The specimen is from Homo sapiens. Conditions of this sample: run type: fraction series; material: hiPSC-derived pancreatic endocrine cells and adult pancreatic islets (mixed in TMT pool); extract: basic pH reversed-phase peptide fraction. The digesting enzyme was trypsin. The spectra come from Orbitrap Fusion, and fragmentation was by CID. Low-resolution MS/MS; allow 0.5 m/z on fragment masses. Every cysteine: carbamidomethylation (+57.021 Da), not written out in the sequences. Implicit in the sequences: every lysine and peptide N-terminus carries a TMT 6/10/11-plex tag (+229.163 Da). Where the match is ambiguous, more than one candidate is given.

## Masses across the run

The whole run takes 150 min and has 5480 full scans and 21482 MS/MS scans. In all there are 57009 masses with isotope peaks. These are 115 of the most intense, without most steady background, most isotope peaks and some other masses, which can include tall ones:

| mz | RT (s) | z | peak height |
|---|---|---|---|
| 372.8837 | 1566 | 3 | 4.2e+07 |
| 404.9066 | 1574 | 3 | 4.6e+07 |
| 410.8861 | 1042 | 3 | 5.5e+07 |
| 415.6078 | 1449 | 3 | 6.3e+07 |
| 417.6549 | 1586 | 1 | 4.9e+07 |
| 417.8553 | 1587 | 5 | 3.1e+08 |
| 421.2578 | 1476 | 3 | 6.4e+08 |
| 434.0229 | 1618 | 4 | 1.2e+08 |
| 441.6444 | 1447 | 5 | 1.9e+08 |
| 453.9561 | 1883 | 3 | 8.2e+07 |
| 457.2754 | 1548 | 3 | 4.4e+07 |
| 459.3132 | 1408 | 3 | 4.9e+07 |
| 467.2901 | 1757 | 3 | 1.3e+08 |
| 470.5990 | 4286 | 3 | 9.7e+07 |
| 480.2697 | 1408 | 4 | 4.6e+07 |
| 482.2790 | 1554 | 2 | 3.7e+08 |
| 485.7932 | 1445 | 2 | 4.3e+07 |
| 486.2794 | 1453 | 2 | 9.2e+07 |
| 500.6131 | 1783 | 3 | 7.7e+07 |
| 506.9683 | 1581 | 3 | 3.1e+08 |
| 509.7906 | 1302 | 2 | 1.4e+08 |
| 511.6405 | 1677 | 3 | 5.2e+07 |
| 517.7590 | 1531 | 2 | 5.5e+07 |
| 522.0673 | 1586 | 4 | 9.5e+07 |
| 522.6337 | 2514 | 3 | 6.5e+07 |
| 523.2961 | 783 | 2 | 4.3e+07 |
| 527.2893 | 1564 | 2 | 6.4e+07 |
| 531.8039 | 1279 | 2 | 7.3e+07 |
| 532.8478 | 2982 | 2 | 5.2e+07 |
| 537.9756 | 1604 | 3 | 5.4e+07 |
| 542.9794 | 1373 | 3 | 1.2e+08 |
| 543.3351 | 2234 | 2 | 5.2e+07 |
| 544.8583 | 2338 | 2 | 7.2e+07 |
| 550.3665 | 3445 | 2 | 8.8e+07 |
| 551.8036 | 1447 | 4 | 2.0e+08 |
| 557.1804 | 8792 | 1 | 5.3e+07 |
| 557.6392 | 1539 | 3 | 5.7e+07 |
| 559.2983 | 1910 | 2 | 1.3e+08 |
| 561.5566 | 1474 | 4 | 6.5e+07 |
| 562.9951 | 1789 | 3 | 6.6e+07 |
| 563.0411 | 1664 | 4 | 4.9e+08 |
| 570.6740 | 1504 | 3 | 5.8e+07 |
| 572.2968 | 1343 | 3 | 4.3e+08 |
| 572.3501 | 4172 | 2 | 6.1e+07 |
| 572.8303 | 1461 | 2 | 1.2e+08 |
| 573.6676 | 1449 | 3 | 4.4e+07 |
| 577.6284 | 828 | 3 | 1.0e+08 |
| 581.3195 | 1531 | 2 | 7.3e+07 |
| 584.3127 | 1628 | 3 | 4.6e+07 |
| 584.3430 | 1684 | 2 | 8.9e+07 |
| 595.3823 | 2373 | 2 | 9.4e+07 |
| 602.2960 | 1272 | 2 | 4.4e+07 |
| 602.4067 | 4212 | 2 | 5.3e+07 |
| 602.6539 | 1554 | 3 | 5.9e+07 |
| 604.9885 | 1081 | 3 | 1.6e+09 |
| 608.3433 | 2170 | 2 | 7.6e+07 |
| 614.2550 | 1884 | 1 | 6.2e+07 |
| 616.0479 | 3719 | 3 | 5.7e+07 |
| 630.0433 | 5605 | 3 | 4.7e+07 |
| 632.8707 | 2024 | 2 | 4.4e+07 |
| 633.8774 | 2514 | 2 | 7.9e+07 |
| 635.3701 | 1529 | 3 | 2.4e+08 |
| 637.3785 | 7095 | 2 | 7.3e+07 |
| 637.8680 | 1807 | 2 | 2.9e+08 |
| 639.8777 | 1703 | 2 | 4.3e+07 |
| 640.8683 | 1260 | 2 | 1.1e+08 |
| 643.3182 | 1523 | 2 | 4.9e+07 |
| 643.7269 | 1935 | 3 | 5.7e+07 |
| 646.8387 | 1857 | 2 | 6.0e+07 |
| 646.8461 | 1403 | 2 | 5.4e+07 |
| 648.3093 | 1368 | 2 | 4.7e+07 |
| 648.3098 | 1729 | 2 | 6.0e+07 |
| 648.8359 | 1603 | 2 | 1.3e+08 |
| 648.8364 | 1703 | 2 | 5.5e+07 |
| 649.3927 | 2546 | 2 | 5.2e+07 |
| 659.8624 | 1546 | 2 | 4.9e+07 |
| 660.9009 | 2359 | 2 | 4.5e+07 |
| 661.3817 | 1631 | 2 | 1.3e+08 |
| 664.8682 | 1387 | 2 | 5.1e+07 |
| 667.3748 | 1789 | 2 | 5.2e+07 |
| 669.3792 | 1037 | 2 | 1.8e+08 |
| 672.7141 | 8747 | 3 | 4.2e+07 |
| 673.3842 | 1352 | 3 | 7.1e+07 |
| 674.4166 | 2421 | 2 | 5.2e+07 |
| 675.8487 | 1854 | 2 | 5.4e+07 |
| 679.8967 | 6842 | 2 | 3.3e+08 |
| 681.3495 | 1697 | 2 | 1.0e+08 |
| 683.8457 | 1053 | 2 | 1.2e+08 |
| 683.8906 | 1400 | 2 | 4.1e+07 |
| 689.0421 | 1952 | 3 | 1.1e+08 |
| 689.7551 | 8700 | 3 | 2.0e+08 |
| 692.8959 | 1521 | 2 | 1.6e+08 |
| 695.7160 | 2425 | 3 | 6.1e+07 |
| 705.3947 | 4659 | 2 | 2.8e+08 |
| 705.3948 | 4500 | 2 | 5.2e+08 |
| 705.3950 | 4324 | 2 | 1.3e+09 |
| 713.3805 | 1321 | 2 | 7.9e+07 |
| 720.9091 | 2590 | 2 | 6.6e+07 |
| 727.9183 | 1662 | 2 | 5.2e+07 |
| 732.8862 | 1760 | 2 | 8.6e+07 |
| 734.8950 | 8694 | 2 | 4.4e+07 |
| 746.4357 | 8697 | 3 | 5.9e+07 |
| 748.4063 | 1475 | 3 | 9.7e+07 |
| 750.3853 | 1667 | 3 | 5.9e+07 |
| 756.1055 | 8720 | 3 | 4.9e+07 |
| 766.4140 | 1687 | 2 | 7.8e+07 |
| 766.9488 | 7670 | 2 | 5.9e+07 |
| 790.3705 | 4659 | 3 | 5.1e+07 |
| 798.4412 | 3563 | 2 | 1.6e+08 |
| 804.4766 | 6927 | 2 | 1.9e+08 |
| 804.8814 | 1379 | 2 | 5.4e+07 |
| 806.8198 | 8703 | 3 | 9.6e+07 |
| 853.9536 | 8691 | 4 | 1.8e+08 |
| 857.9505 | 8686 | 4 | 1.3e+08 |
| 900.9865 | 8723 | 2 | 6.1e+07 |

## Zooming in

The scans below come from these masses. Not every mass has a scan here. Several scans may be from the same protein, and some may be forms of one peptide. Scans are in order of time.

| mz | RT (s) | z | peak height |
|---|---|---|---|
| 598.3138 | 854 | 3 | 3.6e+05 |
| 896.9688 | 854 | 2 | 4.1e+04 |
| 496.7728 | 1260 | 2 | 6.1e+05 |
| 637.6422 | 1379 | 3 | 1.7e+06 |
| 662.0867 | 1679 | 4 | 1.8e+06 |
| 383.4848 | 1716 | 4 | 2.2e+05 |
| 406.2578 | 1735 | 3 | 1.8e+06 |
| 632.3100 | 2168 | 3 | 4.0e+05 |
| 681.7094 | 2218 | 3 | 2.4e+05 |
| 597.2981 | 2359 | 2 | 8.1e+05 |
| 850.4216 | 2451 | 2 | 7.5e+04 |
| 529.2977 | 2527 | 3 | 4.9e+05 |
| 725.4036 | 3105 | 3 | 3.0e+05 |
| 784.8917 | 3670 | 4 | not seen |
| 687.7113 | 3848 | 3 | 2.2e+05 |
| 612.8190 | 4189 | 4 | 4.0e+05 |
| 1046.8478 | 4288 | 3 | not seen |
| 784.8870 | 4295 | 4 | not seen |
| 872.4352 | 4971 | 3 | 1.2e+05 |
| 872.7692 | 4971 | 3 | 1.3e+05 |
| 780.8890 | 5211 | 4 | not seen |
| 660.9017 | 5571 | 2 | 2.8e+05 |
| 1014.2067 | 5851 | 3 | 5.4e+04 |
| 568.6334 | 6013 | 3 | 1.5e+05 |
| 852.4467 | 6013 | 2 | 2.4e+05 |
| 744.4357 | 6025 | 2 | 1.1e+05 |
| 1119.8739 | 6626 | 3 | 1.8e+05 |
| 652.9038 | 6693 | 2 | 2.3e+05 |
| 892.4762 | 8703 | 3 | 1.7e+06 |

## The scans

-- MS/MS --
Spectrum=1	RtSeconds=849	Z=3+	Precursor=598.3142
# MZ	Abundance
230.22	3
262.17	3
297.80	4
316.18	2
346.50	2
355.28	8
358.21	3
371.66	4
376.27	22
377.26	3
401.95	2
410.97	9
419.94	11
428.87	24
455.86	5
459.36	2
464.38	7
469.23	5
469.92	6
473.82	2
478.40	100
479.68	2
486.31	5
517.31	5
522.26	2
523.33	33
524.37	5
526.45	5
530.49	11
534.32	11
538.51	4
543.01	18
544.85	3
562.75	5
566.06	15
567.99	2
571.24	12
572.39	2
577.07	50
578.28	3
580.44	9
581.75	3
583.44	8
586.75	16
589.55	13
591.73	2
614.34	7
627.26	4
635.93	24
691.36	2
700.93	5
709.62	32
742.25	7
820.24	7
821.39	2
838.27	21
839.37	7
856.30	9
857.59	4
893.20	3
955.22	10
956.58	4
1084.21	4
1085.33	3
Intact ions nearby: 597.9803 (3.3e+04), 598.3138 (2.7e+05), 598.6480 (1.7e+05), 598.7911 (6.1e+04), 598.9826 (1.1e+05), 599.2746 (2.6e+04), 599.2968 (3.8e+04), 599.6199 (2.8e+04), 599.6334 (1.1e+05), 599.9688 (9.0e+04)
Best candidate: QQQQNVEDAM[Oxidation]K
How sure: high
Close rivals: none
Source protein: BUD13 homolog (BUD13, Q9BRD0)
Fragment matches:
478.40: b6++
523.33: y2
635.93: b9++
428.87: b5++
376.27: y1
838.27: y5
543.01: b7++
419.94: y5++ or b5-H2O++
955.22: b6
410.97: y5-H2O++ or y5-NH3++
856.30: b5
742.25: b4
614.34: b3
524.37: y2 isotope
486.31: b2
526.45: y7++
377.26: y1 isotope
691.36: y4-H2O

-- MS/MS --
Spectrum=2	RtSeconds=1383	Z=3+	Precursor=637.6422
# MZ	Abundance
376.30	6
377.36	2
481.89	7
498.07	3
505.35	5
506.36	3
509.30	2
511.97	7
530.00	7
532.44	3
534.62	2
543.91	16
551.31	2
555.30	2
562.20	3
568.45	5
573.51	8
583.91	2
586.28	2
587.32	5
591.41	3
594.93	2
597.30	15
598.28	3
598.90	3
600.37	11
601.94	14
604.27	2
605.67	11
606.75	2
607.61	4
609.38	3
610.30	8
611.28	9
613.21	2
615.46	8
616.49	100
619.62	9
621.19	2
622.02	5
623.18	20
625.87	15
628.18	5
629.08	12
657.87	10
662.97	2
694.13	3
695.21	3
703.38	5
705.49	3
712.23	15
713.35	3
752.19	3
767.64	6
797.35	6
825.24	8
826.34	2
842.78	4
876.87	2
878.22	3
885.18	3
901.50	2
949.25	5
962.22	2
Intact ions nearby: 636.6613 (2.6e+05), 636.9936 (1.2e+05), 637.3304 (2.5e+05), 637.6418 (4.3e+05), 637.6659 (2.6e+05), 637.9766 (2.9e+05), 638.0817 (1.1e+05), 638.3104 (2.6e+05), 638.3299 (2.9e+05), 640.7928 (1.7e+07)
Best candidate: EVESM[Oxidation]GAHLN[Deamidated]AYSTR
How sure: high
Close rivals: none
Source protein: Cytochrome b-c1 complex subunit 1, mitochondrial (UQCRC1, P31930)
Fragment matches:
543.91: b8++
597.30: y5
712.23: y6
600.37: b9++
657.87: b10++
619.62: y11++
610.30: y11-H2O++
587.32: b3
949.25: b7
713.35: y6 isotope
598.28: y5 isotope
878.22: b6

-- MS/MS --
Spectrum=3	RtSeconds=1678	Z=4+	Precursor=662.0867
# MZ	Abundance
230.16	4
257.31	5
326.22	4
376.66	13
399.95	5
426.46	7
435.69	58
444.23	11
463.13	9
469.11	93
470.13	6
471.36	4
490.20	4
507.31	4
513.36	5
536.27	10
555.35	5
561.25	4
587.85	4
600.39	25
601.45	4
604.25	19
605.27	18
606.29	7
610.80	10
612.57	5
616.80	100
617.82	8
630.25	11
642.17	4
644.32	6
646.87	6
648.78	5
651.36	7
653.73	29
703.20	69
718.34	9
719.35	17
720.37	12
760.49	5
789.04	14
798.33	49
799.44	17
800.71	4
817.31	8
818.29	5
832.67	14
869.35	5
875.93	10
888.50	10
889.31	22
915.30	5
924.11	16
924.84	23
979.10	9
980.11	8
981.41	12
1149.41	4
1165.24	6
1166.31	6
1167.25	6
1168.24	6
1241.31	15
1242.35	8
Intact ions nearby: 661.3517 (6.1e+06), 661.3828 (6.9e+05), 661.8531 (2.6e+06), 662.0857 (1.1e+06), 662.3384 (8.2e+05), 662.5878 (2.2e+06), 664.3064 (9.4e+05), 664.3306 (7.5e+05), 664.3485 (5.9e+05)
Best candidate: LQEPTPSSGDPGEHDPASTHK
How sure: high
Close rivals: none
Source protein: E3 ubiquitin/ISG15 ligase TRIM25 (TRIM25, Q14258)
Fragment matches:
616.80: y16+++
469.11: y11+++
703.20: y11++
435.69: y6++
798.33: b5
600.39: b3
924.84: y16++
889.31: b15++
799.44: b5 isotope
832.67: y14++
789.04: y13++
875.93: y15++
513.36: y2
760.49: y12++
869.35: y6
257.31: y2++
601.45: b3 isotope
561.25: y8++

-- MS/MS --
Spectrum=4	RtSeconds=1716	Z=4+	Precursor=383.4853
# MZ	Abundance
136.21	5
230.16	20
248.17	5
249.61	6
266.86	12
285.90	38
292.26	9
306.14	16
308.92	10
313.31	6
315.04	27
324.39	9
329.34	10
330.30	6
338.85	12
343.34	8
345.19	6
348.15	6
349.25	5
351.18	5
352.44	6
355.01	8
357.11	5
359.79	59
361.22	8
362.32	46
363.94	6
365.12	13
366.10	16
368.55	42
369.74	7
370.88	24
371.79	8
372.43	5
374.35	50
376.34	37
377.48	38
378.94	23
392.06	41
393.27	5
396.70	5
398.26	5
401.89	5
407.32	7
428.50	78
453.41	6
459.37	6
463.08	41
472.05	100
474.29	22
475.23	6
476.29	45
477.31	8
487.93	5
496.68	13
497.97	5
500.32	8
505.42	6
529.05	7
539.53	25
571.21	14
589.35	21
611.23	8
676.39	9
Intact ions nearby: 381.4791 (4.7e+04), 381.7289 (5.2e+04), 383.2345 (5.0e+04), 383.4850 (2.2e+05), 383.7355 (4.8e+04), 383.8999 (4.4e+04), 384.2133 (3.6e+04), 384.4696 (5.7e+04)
Best candidate: VFLSHADRK
How sure: high
Close rivals: none
Source protein: Cyclin-dependent kinase 8 (CDK8, P49336)
Fragment matches:
472.05: y6++
428.50: y5++
359.79: y4++
476.29: b2
285.90: y5+++
376.34: y1
315.04: y6+++
589.35: b3
266.86: y2++
338.85: b4++
329.34: b1
324.39: y3++
676.39: b4
477.31: b2 isotope
500.32: b7++
407.32: b5++

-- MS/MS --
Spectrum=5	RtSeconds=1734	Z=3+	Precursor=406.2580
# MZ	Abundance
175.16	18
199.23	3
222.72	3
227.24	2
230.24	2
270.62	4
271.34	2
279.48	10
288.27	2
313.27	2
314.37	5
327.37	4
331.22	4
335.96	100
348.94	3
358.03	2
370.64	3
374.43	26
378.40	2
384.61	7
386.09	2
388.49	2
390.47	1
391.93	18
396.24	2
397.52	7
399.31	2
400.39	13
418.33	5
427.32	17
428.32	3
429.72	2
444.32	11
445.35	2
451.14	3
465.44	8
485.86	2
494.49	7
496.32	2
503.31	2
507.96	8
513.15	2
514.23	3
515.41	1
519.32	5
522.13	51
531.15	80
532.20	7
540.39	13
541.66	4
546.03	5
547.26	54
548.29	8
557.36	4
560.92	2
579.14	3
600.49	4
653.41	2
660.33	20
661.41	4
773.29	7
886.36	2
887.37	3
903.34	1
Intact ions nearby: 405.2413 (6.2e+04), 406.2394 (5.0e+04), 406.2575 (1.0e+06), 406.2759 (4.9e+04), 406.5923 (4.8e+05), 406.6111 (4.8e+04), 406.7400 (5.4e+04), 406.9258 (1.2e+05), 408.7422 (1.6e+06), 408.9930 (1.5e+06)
Best candidate: TLTDLRLR
How sure: high
Close rivals: none
Source protein: Titin (TTN, Q8WZ42)
Fragment matches:
522.13: b7++
660.33: b4
175.16: y1
427.32: y3-NH3 or b2-NH3
400.39: precursor-H2O+++
540.39: y4-NH3
444.32: y3 or b2
279.48: y4++
465.44: b6++
557.36: y4
331.22: b1
661.41: b4 isotope
288.27: y2

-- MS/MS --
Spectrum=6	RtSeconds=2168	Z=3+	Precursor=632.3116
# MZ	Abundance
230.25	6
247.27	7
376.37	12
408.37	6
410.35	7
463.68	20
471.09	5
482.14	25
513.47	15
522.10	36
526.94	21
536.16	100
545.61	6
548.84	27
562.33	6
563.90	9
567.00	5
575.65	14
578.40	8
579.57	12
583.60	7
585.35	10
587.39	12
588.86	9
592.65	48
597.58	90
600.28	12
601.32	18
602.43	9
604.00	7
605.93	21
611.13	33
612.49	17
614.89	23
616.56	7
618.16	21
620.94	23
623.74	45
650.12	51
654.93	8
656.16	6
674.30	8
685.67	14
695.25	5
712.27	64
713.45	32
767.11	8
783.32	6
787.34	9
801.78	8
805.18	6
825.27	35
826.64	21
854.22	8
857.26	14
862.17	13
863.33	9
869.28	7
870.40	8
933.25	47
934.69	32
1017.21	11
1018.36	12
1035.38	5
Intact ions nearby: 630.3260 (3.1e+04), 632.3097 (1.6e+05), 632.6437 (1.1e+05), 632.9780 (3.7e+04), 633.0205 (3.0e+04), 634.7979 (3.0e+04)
Relative to scan 2, this peptide measures about 15.99 Da lighter. Recurring here: scan 2's b3 and y6. Moved by the same mass, divided by the ion's charge: scan 2's b6 to 862.17, b7 to 933.25, b8++ to 536.16, b9++ to 592.65, b10++ to 650.12.
Best candidate: EVESMGAHLN[Deamidated]AYSTR
How sure: high
Close rivals: none
Source protein: Cytochrome b-c1 complex subunit 1, mitochondrial (UQCRC1, P31930)
Fragment matches:
536.16: b8++
712.27: y6
650.12: b10++
592.65: b9++
933.25: b7
825.27: y7
611.13: y11++
713.45: y6 isotope
482.14: y8++
526.94: b8-H2O++
685.67: b11++
862.17: b6
587.39: b3
787.34: b5-H2O
863.33: b6 isotope
767.11: b12++
654.93: y12++
674.30: b4
545.61: y10++
805.18: b5
695.25: y6-NH3

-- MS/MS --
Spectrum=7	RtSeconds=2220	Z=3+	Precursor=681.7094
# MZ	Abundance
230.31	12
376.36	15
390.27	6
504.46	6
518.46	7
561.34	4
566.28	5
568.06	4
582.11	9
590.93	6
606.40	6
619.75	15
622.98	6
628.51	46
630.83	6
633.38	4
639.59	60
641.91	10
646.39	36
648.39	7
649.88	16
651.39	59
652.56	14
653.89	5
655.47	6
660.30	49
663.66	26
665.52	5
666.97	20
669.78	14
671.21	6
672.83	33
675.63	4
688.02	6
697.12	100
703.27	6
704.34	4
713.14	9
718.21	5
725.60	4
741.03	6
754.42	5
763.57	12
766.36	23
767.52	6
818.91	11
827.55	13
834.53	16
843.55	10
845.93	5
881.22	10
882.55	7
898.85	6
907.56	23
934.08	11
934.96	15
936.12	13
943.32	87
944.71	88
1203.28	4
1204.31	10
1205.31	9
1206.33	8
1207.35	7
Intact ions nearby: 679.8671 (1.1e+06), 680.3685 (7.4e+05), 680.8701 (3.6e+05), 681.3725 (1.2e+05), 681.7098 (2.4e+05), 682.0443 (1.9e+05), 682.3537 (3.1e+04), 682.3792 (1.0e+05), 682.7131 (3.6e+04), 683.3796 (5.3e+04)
Best candidate: CQTVSKDDFQK
How sure: high
Close rivals: none
Source protein: Probable E3 ubiquitin-protein ligase HECTD4 (HECTD4, Q9Y4D8)
Fragment matches:
697.12: b8++
639.59: b7++
651.39: y3
663.66: y7++
766.36: y4
834.53: b10++
619.75: y6++
376.36: y1
652.56: y3 isotope
827.55: y10++
763.57: y9++
713.14: y8++
582.11: b6++
518.46: b2
688.02: b8-H2O++
390.27: b1
504.46: y2
767.52: y4 isotope
718.21: b4
633.38: y3-H2O

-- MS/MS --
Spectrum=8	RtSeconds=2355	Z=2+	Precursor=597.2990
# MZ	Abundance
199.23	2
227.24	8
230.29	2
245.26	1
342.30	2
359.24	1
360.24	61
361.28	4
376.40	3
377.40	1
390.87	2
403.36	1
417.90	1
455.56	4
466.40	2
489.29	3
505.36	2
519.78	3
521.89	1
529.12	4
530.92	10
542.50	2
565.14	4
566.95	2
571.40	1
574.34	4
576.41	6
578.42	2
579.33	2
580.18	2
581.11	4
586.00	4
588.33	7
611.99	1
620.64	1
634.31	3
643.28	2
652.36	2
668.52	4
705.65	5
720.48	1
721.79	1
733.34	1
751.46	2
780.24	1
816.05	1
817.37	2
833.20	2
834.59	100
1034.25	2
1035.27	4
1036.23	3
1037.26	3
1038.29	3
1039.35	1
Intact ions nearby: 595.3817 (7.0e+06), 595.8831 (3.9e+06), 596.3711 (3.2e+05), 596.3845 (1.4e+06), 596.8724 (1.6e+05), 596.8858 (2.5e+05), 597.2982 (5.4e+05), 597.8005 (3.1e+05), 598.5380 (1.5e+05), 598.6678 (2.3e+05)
Best candidate: LAQYEPED
How sure: high
Close rivals: none
Source protein: Leucine zipper transcription factor-like protein 1 (LZTFL1, Q9NQ48)
Fragment matches:
834.59: b5
360.24: y3
530.92: b7++
705.65: b4
361.28: y3 isotope
489.29: y4
634.31: y5-H2O
542.50: b3
342.30: y3-H2O

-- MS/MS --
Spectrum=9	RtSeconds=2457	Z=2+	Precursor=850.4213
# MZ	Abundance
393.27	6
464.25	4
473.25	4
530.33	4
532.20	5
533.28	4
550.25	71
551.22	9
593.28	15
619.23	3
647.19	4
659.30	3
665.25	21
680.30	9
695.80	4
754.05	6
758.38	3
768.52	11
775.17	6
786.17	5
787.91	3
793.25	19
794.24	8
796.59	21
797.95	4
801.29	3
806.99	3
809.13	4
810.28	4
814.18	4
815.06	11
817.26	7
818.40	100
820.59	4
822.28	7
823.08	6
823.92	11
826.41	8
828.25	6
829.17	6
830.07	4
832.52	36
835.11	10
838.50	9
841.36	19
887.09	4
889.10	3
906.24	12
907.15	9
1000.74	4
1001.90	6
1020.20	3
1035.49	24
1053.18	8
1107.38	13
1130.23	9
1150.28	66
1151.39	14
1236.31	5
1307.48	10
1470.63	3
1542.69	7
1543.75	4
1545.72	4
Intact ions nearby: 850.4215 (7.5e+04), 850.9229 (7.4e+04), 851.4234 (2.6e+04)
Best candidate: YAESILEN[Deamidated]GSSSGR
How sure: high
Close rivals: none
Source protein: Probable E3 ubiquitin-protein ligase HECTD4 (HECTD4, Q9Y4D8)
Fragment matches:
550.25: y6
1150.28: b8
1035.49: b7
665.25: y7
793.25: b5
841.36: precursor-H2O++
593.28: b3
1151.39: b8 isotope
1107.38: y11
906.24: b6
1307.48: y13
680.30: b4
551.22: y6 isotope
393.27: b1
775.17: b5-H2O
1236.31: y12
532.20: y6-H2O
647.19: y7-H2O
464.25: b2

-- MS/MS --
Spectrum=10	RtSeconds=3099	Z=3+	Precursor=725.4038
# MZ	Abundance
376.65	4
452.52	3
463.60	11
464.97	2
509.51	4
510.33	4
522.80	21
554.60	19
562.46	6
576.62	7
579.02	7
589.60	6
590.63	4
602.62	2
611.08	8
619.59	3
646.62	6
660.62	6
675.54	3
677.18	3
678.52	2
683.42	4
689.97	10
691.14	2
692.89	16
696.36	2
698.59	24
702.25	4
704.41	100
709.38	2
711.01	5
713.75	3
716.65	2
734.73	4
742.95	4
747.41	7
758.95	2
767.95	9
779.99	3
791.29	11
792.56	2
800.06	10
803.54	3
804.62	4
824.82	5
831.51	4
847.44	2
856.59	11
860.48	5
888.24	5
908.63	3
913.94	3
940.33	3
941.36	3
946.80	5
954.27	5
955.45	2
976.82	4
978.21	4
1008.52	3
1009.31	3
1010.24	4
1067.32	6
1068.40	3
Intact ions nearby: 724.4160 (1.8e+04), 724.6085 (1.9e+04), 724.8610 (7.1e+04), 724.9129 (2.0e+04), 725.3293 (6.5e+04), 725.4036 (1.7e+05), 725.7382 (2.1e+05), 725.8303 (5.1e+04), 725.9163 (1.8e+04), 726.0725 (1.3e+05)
Best candidate: KM[Oxidation]EEDIYTNLSK
How sure: high
Close rivals: none
Source protein: Nesprin-2 (SYNE2, Q8WXH0)
Fragment matches:
554.60: b5++
791.29: y5
856.59: b10++
689.97: y4
800.06: b9++
611.08: b6++
1067.32: y7
954.27: y6
1068.40: y7 isotope
955.45: y6 isotope
691.14: y4 isotope

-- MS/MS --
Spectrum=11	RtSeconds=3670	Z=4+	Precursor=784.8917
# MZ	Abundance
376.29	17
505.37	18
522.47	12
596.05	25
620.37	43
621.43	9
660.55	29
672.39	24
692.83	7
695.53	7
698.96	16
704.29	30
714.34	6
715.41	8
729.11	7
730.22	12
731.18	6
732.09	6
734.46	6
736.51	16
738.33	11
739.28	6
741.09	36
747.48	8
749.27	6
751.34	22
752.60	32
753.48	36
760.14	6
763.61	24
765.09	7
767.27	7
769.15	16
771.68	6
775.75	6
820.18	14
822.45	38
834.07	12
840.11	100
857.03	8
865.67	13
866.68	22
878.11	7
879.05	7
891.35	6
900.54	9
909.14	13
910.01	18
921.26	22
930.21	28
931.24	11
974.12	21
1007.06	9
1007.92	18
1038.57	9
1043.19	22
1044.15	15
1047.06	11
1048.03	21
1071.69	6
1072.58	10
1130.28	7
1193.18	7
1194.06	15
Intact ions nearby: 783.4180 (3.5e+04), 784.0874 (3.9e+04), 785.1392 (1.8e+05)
Best candidate: LQQDSEIM[Oxidation]ESSYKEDQMDEK
How sure: fairly high
Close rivals: none
Source protein: GPI-anchor transamidase (PIGK, Q92643)
Fragment matches:
620.37: y3
822.45: y9++
741.09: y8++
704.29: b10++
751.34: y4
974.12: y12++
505.37: y2
376.29: y1
736.51: y14+++
698.96: y13+++
1194.06: b16++
738.33: b11-H2O++
1038.57: y13-H2O++
621.43: y3 isotope
900.54: y11-H2O++
857.03: y10-H2O++
747.48: b11++
714.34: b4

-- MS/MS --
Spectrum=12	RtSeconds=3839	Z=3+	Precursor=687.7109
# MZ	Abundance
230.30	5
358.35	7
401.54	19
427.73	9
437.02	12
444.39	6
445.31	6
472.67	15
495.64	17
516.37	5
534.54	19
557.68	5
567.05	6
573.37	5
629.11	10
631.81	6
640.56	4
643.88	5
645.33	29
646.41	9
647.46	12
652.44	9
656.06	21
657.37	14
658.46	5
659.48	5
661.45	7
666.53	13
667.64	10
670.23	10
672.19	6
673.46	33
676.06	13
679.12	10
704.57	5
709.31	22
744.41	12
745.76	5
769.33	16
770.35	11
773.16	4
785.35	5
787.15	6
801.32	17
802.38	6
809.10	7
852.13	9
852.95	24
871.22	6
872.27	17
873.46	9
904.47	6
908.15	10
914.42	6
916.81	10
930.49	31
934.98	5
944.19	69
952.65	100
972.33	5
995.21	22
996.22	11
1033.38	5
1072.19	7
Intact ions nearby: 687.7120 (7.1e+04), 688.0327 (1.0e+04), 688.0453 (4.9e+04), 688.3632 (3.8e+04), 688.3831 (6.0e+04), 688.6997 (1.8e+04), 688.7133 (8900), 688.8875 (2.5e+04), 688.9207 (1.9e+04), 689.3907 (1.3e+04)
Best candidate: QSAEVGAAETTLTELRR
How sure: high
Close rivals: none
Source protein: Keratin, type I cytoskeletal 18 (KRT18, P05783) (or a close relative)
Fragment matches:
944.19: b16++
645.33: b4
852.95: y16++
709.31: y13++
872.27: b7
495.64: y8++
801.32: b6
769.33: y6-H2O
472.67: b8++
657.37: y5-NH3
744.41: b5
873.46: b7 isotope
646.41: b4 isotope
809.10: y15++
358.35: b1
444.39: y3
802.38: b6 isotope
658.46: y5-NH3 isotope
516.37: b3
573.37: y4

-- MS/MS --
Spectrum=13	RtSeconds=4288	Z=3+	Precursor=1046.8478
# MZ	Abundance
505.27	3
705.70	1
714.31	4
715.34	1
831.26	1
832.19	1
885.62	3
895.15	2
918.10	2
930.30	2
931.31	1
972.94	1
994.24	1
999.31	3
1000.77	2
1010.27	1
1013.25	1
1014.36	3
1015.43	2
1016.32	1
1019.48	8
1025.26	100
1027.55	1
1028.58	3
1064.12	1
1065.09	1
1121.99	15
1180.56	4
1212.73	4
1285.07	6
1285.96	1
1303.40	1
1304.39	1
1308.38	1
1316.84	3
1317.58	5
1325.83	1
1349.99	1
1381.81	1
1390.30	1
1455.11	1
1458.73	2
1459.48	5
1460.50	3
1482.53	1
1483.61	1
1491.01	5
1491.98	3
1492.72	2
Best candidate: LQQDSEIMESSYKEDQM[Oxidation]DEK as its M+2 isotope
How sure: very low
Close rivals: none
Source protein: GPI-anchor transamidase (PIGK, Q92643), if the peptide is right
Fragment matches:
1025.26: b7-H2O
1121.99: b15++
1459.48: b11-H2O
714.31: b4
1460.50: b11-H2O isotope
505.27: y2
999.31: b13++
1316.84: b18++
715.34: b4 isotope

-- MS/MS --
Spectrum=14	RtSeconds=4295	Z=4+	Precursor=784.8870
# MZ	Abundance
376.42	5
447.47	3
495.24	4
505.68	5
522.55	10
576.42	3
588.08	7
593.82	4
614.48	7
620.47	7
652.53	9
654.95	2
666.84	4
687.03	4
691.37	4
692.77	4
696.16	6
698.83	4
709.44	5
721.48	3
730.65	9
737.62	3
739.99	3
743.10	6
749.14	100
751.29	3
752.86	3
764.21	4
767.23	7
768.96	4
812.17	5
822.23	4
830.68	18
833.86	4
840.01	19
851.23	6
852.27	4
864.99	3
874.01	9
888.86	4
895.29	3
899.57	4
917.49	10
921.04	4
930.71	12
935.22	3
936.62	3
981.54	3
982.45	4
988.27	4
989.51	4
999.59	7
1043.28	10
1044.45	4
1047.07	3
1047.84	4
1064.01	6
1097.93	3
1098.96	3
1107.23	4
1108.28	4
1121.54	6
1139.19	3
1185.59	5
Best candidate: LQQDSEIMESSYKEDQM[Oxidation]DEK
How sure: high
Close rivals: none
Source protein: GPI-anchor transamidase (PIGK, Q92643)
Fragment matches:
749.14: y8++
830.68: y9++
930.71: b6
917.49: y11++
522.55: b7++
874.01: y10++
652.53: b9++
730.65: b11-H2O++ or y14-H2O+++
620.47: y3
376.42: y1

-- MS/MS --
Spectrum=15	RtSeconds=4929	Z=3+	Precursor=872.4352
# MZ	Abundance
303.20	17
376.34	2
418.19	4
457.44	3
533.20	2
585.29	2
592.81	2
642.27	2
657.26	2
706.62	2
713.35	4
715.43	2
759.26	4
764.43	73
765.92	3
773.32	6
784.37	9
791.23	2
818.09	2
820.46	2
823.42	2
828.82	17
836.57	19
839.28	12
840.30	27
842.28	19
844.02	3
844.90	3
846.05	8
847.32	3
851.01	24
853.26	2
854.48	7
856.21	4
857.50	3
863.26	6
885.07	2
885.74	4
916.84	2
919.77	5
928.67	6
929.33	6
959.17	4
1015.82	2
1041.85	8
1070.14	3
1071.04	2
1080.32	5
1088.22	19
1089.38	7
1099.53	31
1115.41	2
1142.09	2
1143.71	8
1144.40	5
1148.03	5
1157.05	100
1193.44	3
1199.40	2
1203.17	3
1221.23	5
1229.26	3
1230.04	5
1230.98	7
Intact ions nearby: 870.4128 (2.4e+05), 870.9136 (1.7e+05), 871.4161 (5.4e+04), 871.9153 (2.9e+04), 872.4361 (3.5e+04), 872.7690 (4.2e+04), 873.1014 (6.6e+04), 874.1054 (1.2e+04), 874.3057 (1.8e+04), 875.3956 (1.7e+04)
Best candidate: VGAGAGAAPFREVDEISPEDDQR
How sure: high
Close rivals: none
Source protein: RNA-binding protein 15 (RBM15, Q96T37)
Fragment matches:
1157.05: b21++
764.43: b14++
1099.53: b20++
1088.22: y9
303.20: y2
828.82: b15++
784.37: b8
1041.85: b19++
1089.38: y9 isotope
759.26: y6
713.35: b7
418.19: y3
959.17: y8
657.26: b12++
585.29: b5
533.20: y4
592.81: b11++
1015.82: y18++
642.27: b6

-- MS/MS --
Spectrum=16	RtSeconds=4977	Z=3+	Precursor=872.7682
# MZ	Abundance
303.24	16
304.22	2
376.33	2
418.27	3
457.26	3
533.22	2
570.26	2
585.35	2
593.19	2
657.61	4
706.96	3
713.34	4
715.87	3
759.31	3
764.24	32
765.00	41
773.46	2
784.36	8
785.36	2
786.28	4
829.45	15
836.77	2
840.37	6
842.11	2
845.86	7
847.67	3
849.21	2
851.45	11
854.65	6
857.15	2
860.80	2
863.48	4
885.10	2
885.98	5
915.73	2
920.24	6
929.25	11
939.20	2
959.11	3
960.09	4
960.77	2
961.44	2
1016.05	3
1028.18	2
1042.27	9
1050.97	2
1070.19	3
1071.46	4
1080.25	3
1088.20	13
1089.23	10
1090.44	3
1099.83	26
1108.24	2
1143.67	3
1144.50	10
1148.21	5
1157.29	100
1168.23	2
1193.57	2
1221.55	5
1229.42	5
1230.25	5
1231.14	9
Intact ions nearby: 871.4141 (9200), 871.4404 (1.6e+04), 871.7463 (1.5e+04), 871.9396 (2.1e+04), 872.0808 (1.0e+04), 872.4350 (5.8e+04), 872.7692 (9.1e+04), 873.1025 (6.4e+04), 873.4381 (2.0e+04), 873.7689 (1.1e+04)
Best candidate: VGAGAGAAPFREVDEISPEDDQR as its M+1 isotope
How sure: medium
Close rivals: none
Source protein: RNA-binding protein 15 (RBM15, Q96T37), if the peptide is right
Fragment matches:
1157.29: b21++
764.24: b14++
1099.83: b20++
303.24: y2
1088.20: y9
929.25: b17++
1089.23: y9 isotope
1144.50: y22++
1042.27: b19++
784.36: b8
863.48: b9-H2O
713.34: b7
706.96: b13++
418.27: y3
457.26: b3
1016.05: y18++
759.31: y6
785.36: b8 isotope

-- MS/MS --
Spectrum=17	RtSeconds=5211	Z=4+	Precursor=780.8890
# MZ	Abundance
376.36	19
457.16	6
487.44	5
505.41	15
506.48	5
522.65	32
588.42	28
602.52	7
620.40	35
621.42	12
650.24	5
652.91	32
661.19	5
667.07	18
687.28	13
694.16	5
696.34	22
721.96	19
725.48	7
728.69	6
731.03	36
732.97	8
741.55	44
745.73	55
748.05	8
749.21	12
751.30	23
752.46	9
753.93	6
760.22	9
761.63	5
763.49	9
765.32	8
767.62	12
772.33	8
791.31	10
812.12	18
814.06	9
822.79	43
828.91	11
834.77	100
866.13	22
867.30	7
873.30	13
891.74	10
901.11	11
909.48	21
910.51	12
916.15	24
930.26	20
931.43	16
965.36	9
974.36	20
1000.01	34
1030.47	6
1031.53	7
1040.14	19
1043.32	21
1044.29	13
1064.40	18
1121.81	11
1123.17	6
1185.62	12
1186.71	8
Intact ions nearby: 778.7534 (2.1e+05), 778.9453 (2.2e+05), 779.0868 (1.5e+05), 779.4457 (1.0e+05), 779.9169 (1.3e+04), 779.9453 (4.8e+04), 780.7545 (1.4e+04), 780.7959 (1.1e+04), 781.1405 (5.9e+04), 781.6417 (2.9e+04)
Against scan 14, this peptide measures about 15.99 Da lighter. Shared peaks include that scan's b6 and y3. Moved by the same mass, divided by the ion's charge: that scan's y9++ to 822.79, y10++ to 866.13, y11++ to 909.48.
Best candidate: LQQDSEIMESSYKEDQMDEK
How sure: high
Close rivals: none
Source protein: GPI-anchor transamidase (PIGK, Q92643)
Fragment matches:
822.79: y9++
620.40: y3
1000.01: b13++
751.30: y4
866.13: y10++
696.34: b4-H2O or b10++
909.48: y11++
1043.32: b7
930.26: b6
974.36: y12++
376.36: y1 or y4++
1064.40: b14++
505.41: y2
1044.29: b7 isotope
621.42: y3 isotope
1185.62: b16++
1121.81: b15++
752.46: y4 isotope
1030.47: y13-H2O++
506.48: y2 isotope

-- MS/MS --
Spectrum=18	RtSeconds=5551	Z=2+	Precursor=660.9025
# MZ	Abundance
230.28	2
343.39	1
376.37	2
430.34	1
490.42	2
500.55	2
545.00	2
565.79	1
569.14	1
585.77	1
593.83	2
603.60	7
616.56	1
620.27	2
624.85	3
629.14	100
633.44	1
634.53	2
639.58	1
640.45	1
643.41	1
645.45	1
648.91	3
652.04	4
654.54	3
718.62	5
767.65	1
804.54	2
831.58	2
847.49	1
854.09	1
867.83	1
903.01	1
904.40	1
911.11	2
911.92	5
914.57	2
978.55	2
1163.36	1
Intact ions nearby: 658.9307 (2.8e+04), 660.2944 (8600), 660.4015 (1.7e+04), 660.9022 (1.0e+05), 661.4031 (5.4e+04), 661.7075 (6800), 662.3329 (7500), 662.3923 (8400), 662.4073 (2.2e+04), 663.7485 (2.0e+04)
Best candidate: LM[Oxidation]LDLNK
How sure: fairly high
Close rivals: none
Source protein: Trifunctional enzyme subunit beta, mitochondrial (HADHB, P55084)
Fragment matches:
652.04: precursor-H2O++

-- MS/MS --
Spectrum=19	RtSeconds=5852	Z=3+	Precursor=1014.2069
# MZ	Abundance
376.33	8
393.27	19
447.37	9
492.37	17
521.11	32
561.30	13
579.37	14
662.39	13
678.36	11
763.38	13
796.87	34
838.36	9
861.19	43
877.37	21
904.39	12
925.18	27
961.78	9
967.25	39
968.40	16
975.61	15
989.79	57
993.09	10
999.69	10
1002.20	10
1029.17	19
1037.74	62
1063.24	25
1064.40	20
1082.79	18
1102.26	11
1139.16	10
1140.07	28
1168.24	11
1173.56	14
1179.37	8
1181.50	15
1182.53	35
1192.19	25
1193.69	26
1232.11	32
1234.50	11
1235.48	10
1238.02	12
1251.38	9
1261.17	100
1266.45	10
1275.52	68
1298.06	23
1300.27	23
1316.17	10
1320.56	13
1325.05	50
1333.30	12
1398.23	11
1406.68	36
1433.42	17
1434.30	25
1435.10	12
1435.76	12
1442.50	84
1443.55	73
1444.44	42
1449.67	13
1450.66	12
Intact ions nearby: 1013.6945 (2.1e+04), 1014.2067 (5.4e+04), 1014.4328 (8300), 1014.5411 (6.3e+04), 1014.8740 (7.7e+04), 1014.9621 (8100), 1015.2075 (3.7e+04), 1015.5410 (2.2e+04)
Best candidate: YVSVCEGPLKEQEWNTTNAK
How sure: high
Close rivals: none
Source protein: RAB7A-interacting MON1-CCZ1 complex subunit 1 (RIMOC1, A6NDU8)
Fragment matches:
1275.52: y18++
1037.74: y14++
989.79: b13++
1325.05: y19++
861.19: b11++
967.25: b6
1182.53: y16++
796.87: b10++
925.18: b12++
1192.19: y8
1063.24: y7
877.37: y6
1064.40: y7 isotope
1082.79: b14++
968.40: b6 isotope
1449.67: y10
662.39: y4
1320.56: y9
763.38: y5
561.30: y3 or b8++
1333.30: b19++
1450.66: y10 isotope
1102.26: y15++
1234.50: b9
678.36: b4
1235.48: b9 isotope
838.36: b5

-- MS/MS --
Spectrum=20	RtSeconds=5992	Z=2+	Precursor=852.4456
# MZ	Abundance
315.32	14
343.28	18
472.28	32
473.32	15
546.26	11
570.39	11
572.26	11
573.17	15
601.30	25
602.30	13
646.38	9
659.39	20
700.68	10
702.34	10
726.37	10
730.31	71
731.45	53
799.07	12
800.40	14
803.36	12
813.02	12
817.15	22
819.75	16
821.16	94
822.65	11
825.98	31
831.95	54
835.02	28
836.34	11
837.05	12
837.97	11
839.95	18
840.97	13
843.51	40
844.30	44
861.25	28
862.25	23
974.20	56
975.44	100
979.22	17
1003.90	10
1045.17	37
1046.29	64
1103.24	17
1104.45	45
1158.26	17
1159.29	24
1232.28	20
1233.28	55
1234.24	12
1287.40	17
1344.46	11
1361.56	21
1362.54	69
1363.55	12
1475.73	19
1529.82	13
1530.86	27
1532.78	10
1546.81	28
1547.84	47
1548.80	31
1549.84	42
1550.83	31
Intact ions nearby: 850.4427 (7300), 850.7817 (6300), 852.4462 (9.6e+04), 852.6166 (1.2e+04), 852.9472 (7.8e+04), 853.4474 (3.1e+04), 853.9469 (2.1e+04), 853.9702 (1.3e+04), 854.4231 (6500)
Best candidate: IEEEMLALQNER
How sure: high
Close rivals: none
Source protein: Serine/threonine-protein kinase TAO1 (TAOK1, Q7L7X3)
Fragment matches:
730.31: y6 or b4
974.20: y8 or b6
472.28: b2
861.25: b5
601.30: b3
1361.56: y11
1232.28: y10
659.39: y5
343.28: b1
1103.24: y9
573.17: a3
315.32: a1
1529.82: b11
1344.46: y11-NH3
546.26: y4
702.34: a4

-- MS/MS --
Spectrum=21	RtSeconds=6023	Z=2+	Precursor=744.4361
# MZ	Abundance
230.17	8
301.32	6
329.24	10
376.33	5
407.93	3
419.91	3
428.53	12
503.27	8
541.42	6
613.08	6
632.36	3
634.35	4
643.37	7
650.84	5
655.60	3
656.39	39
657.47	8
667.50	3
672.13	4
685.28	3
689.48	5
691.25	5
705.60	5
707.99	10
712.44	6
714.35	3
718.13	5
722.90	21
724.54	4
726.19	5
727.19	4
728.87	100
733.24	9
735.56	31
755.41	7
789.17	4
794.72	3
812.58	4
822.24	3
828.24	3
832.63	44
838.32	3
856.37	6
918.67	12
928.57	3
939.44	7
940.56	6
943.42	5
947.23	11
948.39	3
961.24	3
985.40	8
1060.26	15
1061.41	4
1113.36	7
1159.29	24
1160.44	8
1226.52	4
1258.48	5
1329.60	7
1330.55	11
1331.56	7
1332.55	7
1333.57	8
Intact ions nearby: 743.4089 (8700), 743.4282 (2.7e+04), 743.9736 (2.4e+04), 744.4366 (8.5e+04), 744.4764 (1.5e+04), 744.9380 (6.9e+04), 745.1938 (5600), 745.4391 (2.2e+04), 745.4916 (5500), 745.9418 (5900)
Best candidate: VVLDVTEQISR
How sure: high
Close rivals: none
Source protein: TATA box-binding protein-associated factor RNA polymerase I subunit C (TAF1C, Q15572)
Fragment matches:
832.63: y7
656.39: b4
735.56: precursor-H2O++
1159.29: y10
1060.26: y9
947.23: y8
329.24: b1
733.24: y6
1160.44: y10 isotope
503.27: y4
985.40: b7
657.47: b4 isotope
755.41: b5
1113.36: b8
541.42: b3
856.37: b6
1061.41: y9 isotope
1226.52: b9
838.32: b6-H2O
948.39: y8 isotope
632.36: y5

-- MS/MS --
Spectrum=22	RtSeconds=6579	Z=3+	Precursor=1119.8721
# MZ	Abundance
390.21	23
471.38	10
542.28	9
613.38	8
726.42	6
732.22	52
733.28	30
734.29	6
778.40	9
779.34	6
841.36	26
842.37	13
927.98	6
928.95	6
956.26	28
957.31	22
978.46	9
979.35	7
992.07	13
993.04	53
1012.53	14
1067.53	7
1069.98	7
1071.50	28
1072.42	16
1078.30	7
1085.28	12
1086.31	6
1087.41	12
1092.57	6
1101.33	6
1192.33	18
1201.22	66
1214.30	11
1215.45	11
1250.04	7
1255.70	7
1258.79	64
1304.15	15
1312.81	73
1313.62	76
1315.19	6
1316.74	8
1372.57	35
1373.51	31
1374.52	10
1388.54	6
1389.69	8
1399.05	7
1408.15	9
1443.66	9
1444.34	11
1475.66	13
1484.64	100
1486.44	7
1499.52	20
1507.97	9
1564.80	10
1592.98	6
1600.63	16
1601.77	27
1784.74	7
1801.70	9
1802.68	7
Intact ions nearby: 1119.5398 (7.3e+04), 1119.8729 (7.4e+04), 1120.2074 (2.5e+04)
Best candidate: unknown

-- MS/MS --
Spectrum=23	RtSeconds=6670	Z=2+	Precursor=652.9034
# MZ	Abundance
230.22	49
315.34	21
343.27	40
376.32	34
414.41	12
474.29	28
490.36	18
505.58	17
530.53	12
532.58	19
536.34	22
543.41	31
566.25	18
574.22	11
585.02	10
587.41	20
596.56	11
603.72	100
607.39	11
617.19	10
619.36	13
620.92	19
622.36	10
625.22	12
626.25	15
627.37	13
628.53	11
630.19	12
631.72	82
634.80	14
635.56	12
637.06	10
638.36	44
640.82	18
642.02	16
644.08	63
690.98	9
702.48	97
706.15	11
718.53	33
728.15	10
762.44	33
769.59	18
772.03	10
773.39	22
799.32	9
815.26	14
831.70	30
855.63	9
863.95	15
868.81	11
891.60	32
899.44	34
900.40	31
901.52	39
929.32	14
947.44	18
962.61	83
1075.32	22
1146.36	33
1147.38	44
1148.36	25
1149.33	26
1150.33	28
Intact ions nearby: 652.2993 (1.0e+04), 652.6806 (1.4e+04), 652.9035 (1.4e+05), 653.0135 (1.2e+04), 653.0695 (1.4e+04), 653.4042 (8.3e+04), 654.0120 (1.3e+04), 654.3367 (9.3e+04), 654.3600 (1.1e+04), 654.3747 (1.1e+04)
Best candidate: LMLDLNK
How sure: high
Close rivals: none
Source protein: Trifunctional enzyme subunit beta, mitochondrial (HADHB, P55084)
Fragment matches:
702.48: b4
962.61: y6
644.08: precursor-H2O++
343.27: b1
376.32: y1
718.53: y4
831.70: y5
474.29: b2
315.34: a1
587.41: b3
490.36: y2

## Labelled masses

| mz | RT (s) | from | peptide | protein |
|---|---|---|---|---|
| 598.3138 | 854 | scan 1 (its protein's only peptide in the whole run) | QQQQNVEDAM[Oxidation]K | BUD13 (rests on one peptide) |
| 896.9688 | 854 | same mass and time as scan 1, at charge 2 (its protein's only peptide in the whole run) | QQQQNVEDAM[Oxidation]K | BUD13 (rests on one peptide) |
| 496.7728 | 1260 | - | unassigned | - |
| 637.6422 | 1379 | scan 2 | EVESM[Oxidation]GAHLN[Deamidated]AYSTR | UQCRC1 |
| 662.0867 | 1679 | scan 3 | LQEPTPSSGDPGEHDPASTHK | TRIM25 |
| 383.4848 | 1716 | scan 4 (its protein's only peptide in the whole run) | VFLSHADRK | CDK8 (rests on one peptide) |
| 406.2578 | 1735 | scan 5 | TLTDLRLR | TTN |
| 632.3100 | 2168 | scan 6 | EVESMGAHLN[Deamidated]AYSTR | UQCRC1 |
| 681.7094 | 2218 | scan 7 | CQTVSKDDFQK | HECTD4 |
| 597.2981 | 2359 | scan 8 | LAQYEPED | LZTFL1 |
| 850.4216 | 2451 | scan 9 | YAESILEN[Deamidated]GSSSGR | HECTD4 |
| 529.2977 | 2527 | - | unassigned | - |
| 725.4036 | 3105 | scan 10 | KM[Oxidation]EEDIYTNLSK | SYNE2 |
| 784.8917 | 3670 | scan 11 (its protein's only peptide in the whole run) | LQQDSEIM[Oxidation]ESSYKEDQMDEK | PIGK (rests on one peptide) |
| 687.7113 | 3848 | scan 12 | QSAEVGAAETTLTELRR | KRT18 (or a close relative) |
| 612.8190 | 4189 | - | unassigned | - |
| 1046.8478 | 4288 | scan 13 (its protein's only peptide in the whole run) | LQQDSEIMESSYKEDQM[Oxidation]DEK as its M+2 isotope (only a guess) | PIGK, if the peptide is right (rests on one peptide) |
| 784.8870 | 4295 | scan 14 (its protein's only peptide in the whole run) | LQQDSEIMESSYKEDQM[Oxidation]DEK | PIGK (rests on one peptide) |
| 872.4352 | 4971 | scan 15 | VGAGAGAAPFREVDEISPEDDQR | RBM15 |
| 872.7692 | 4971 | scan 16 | VGAGAGAAPFREVDEISPEDDQR as its M+1 isotope (uncertain) | RBM15, if the peptide is right |
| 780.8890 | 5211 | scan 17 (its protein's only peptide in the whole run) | LQQDSEIMESSYKEDQMDEK | PIGK (rests on one peptide) |
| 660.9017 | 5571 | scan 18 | LM[Oxidation]LDLNK | HADHB |
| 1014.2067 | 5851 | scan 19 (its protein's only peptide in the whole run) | YVSVCEGPLKEQEWNTTNAK | RIMOC1 (rests on one peptide) |
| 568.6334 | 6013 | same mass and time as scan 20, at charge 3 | IEEEMLALQNER | TAOK1 |
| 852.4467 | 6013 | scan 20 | IEEEMLALQNER | TAOK1 |
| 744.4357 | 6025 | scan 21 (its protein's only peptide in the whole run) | VVLDVTEQISR | TAF1C (rests on one peptide) |
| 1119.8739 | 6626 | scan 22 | unassigned | - |
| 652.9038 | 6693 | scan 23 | LMLDLNK | HADHB |
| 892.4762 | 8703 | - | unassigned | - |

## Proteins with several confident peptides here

- Scans 7 and 9: 2 peptides of Probable E3 ubiquitin-protein ligase HECTD4 (HECTD4, Q9Y4D8). These scans cover residues 425-435 and 1705-1718 of its 3996 residues.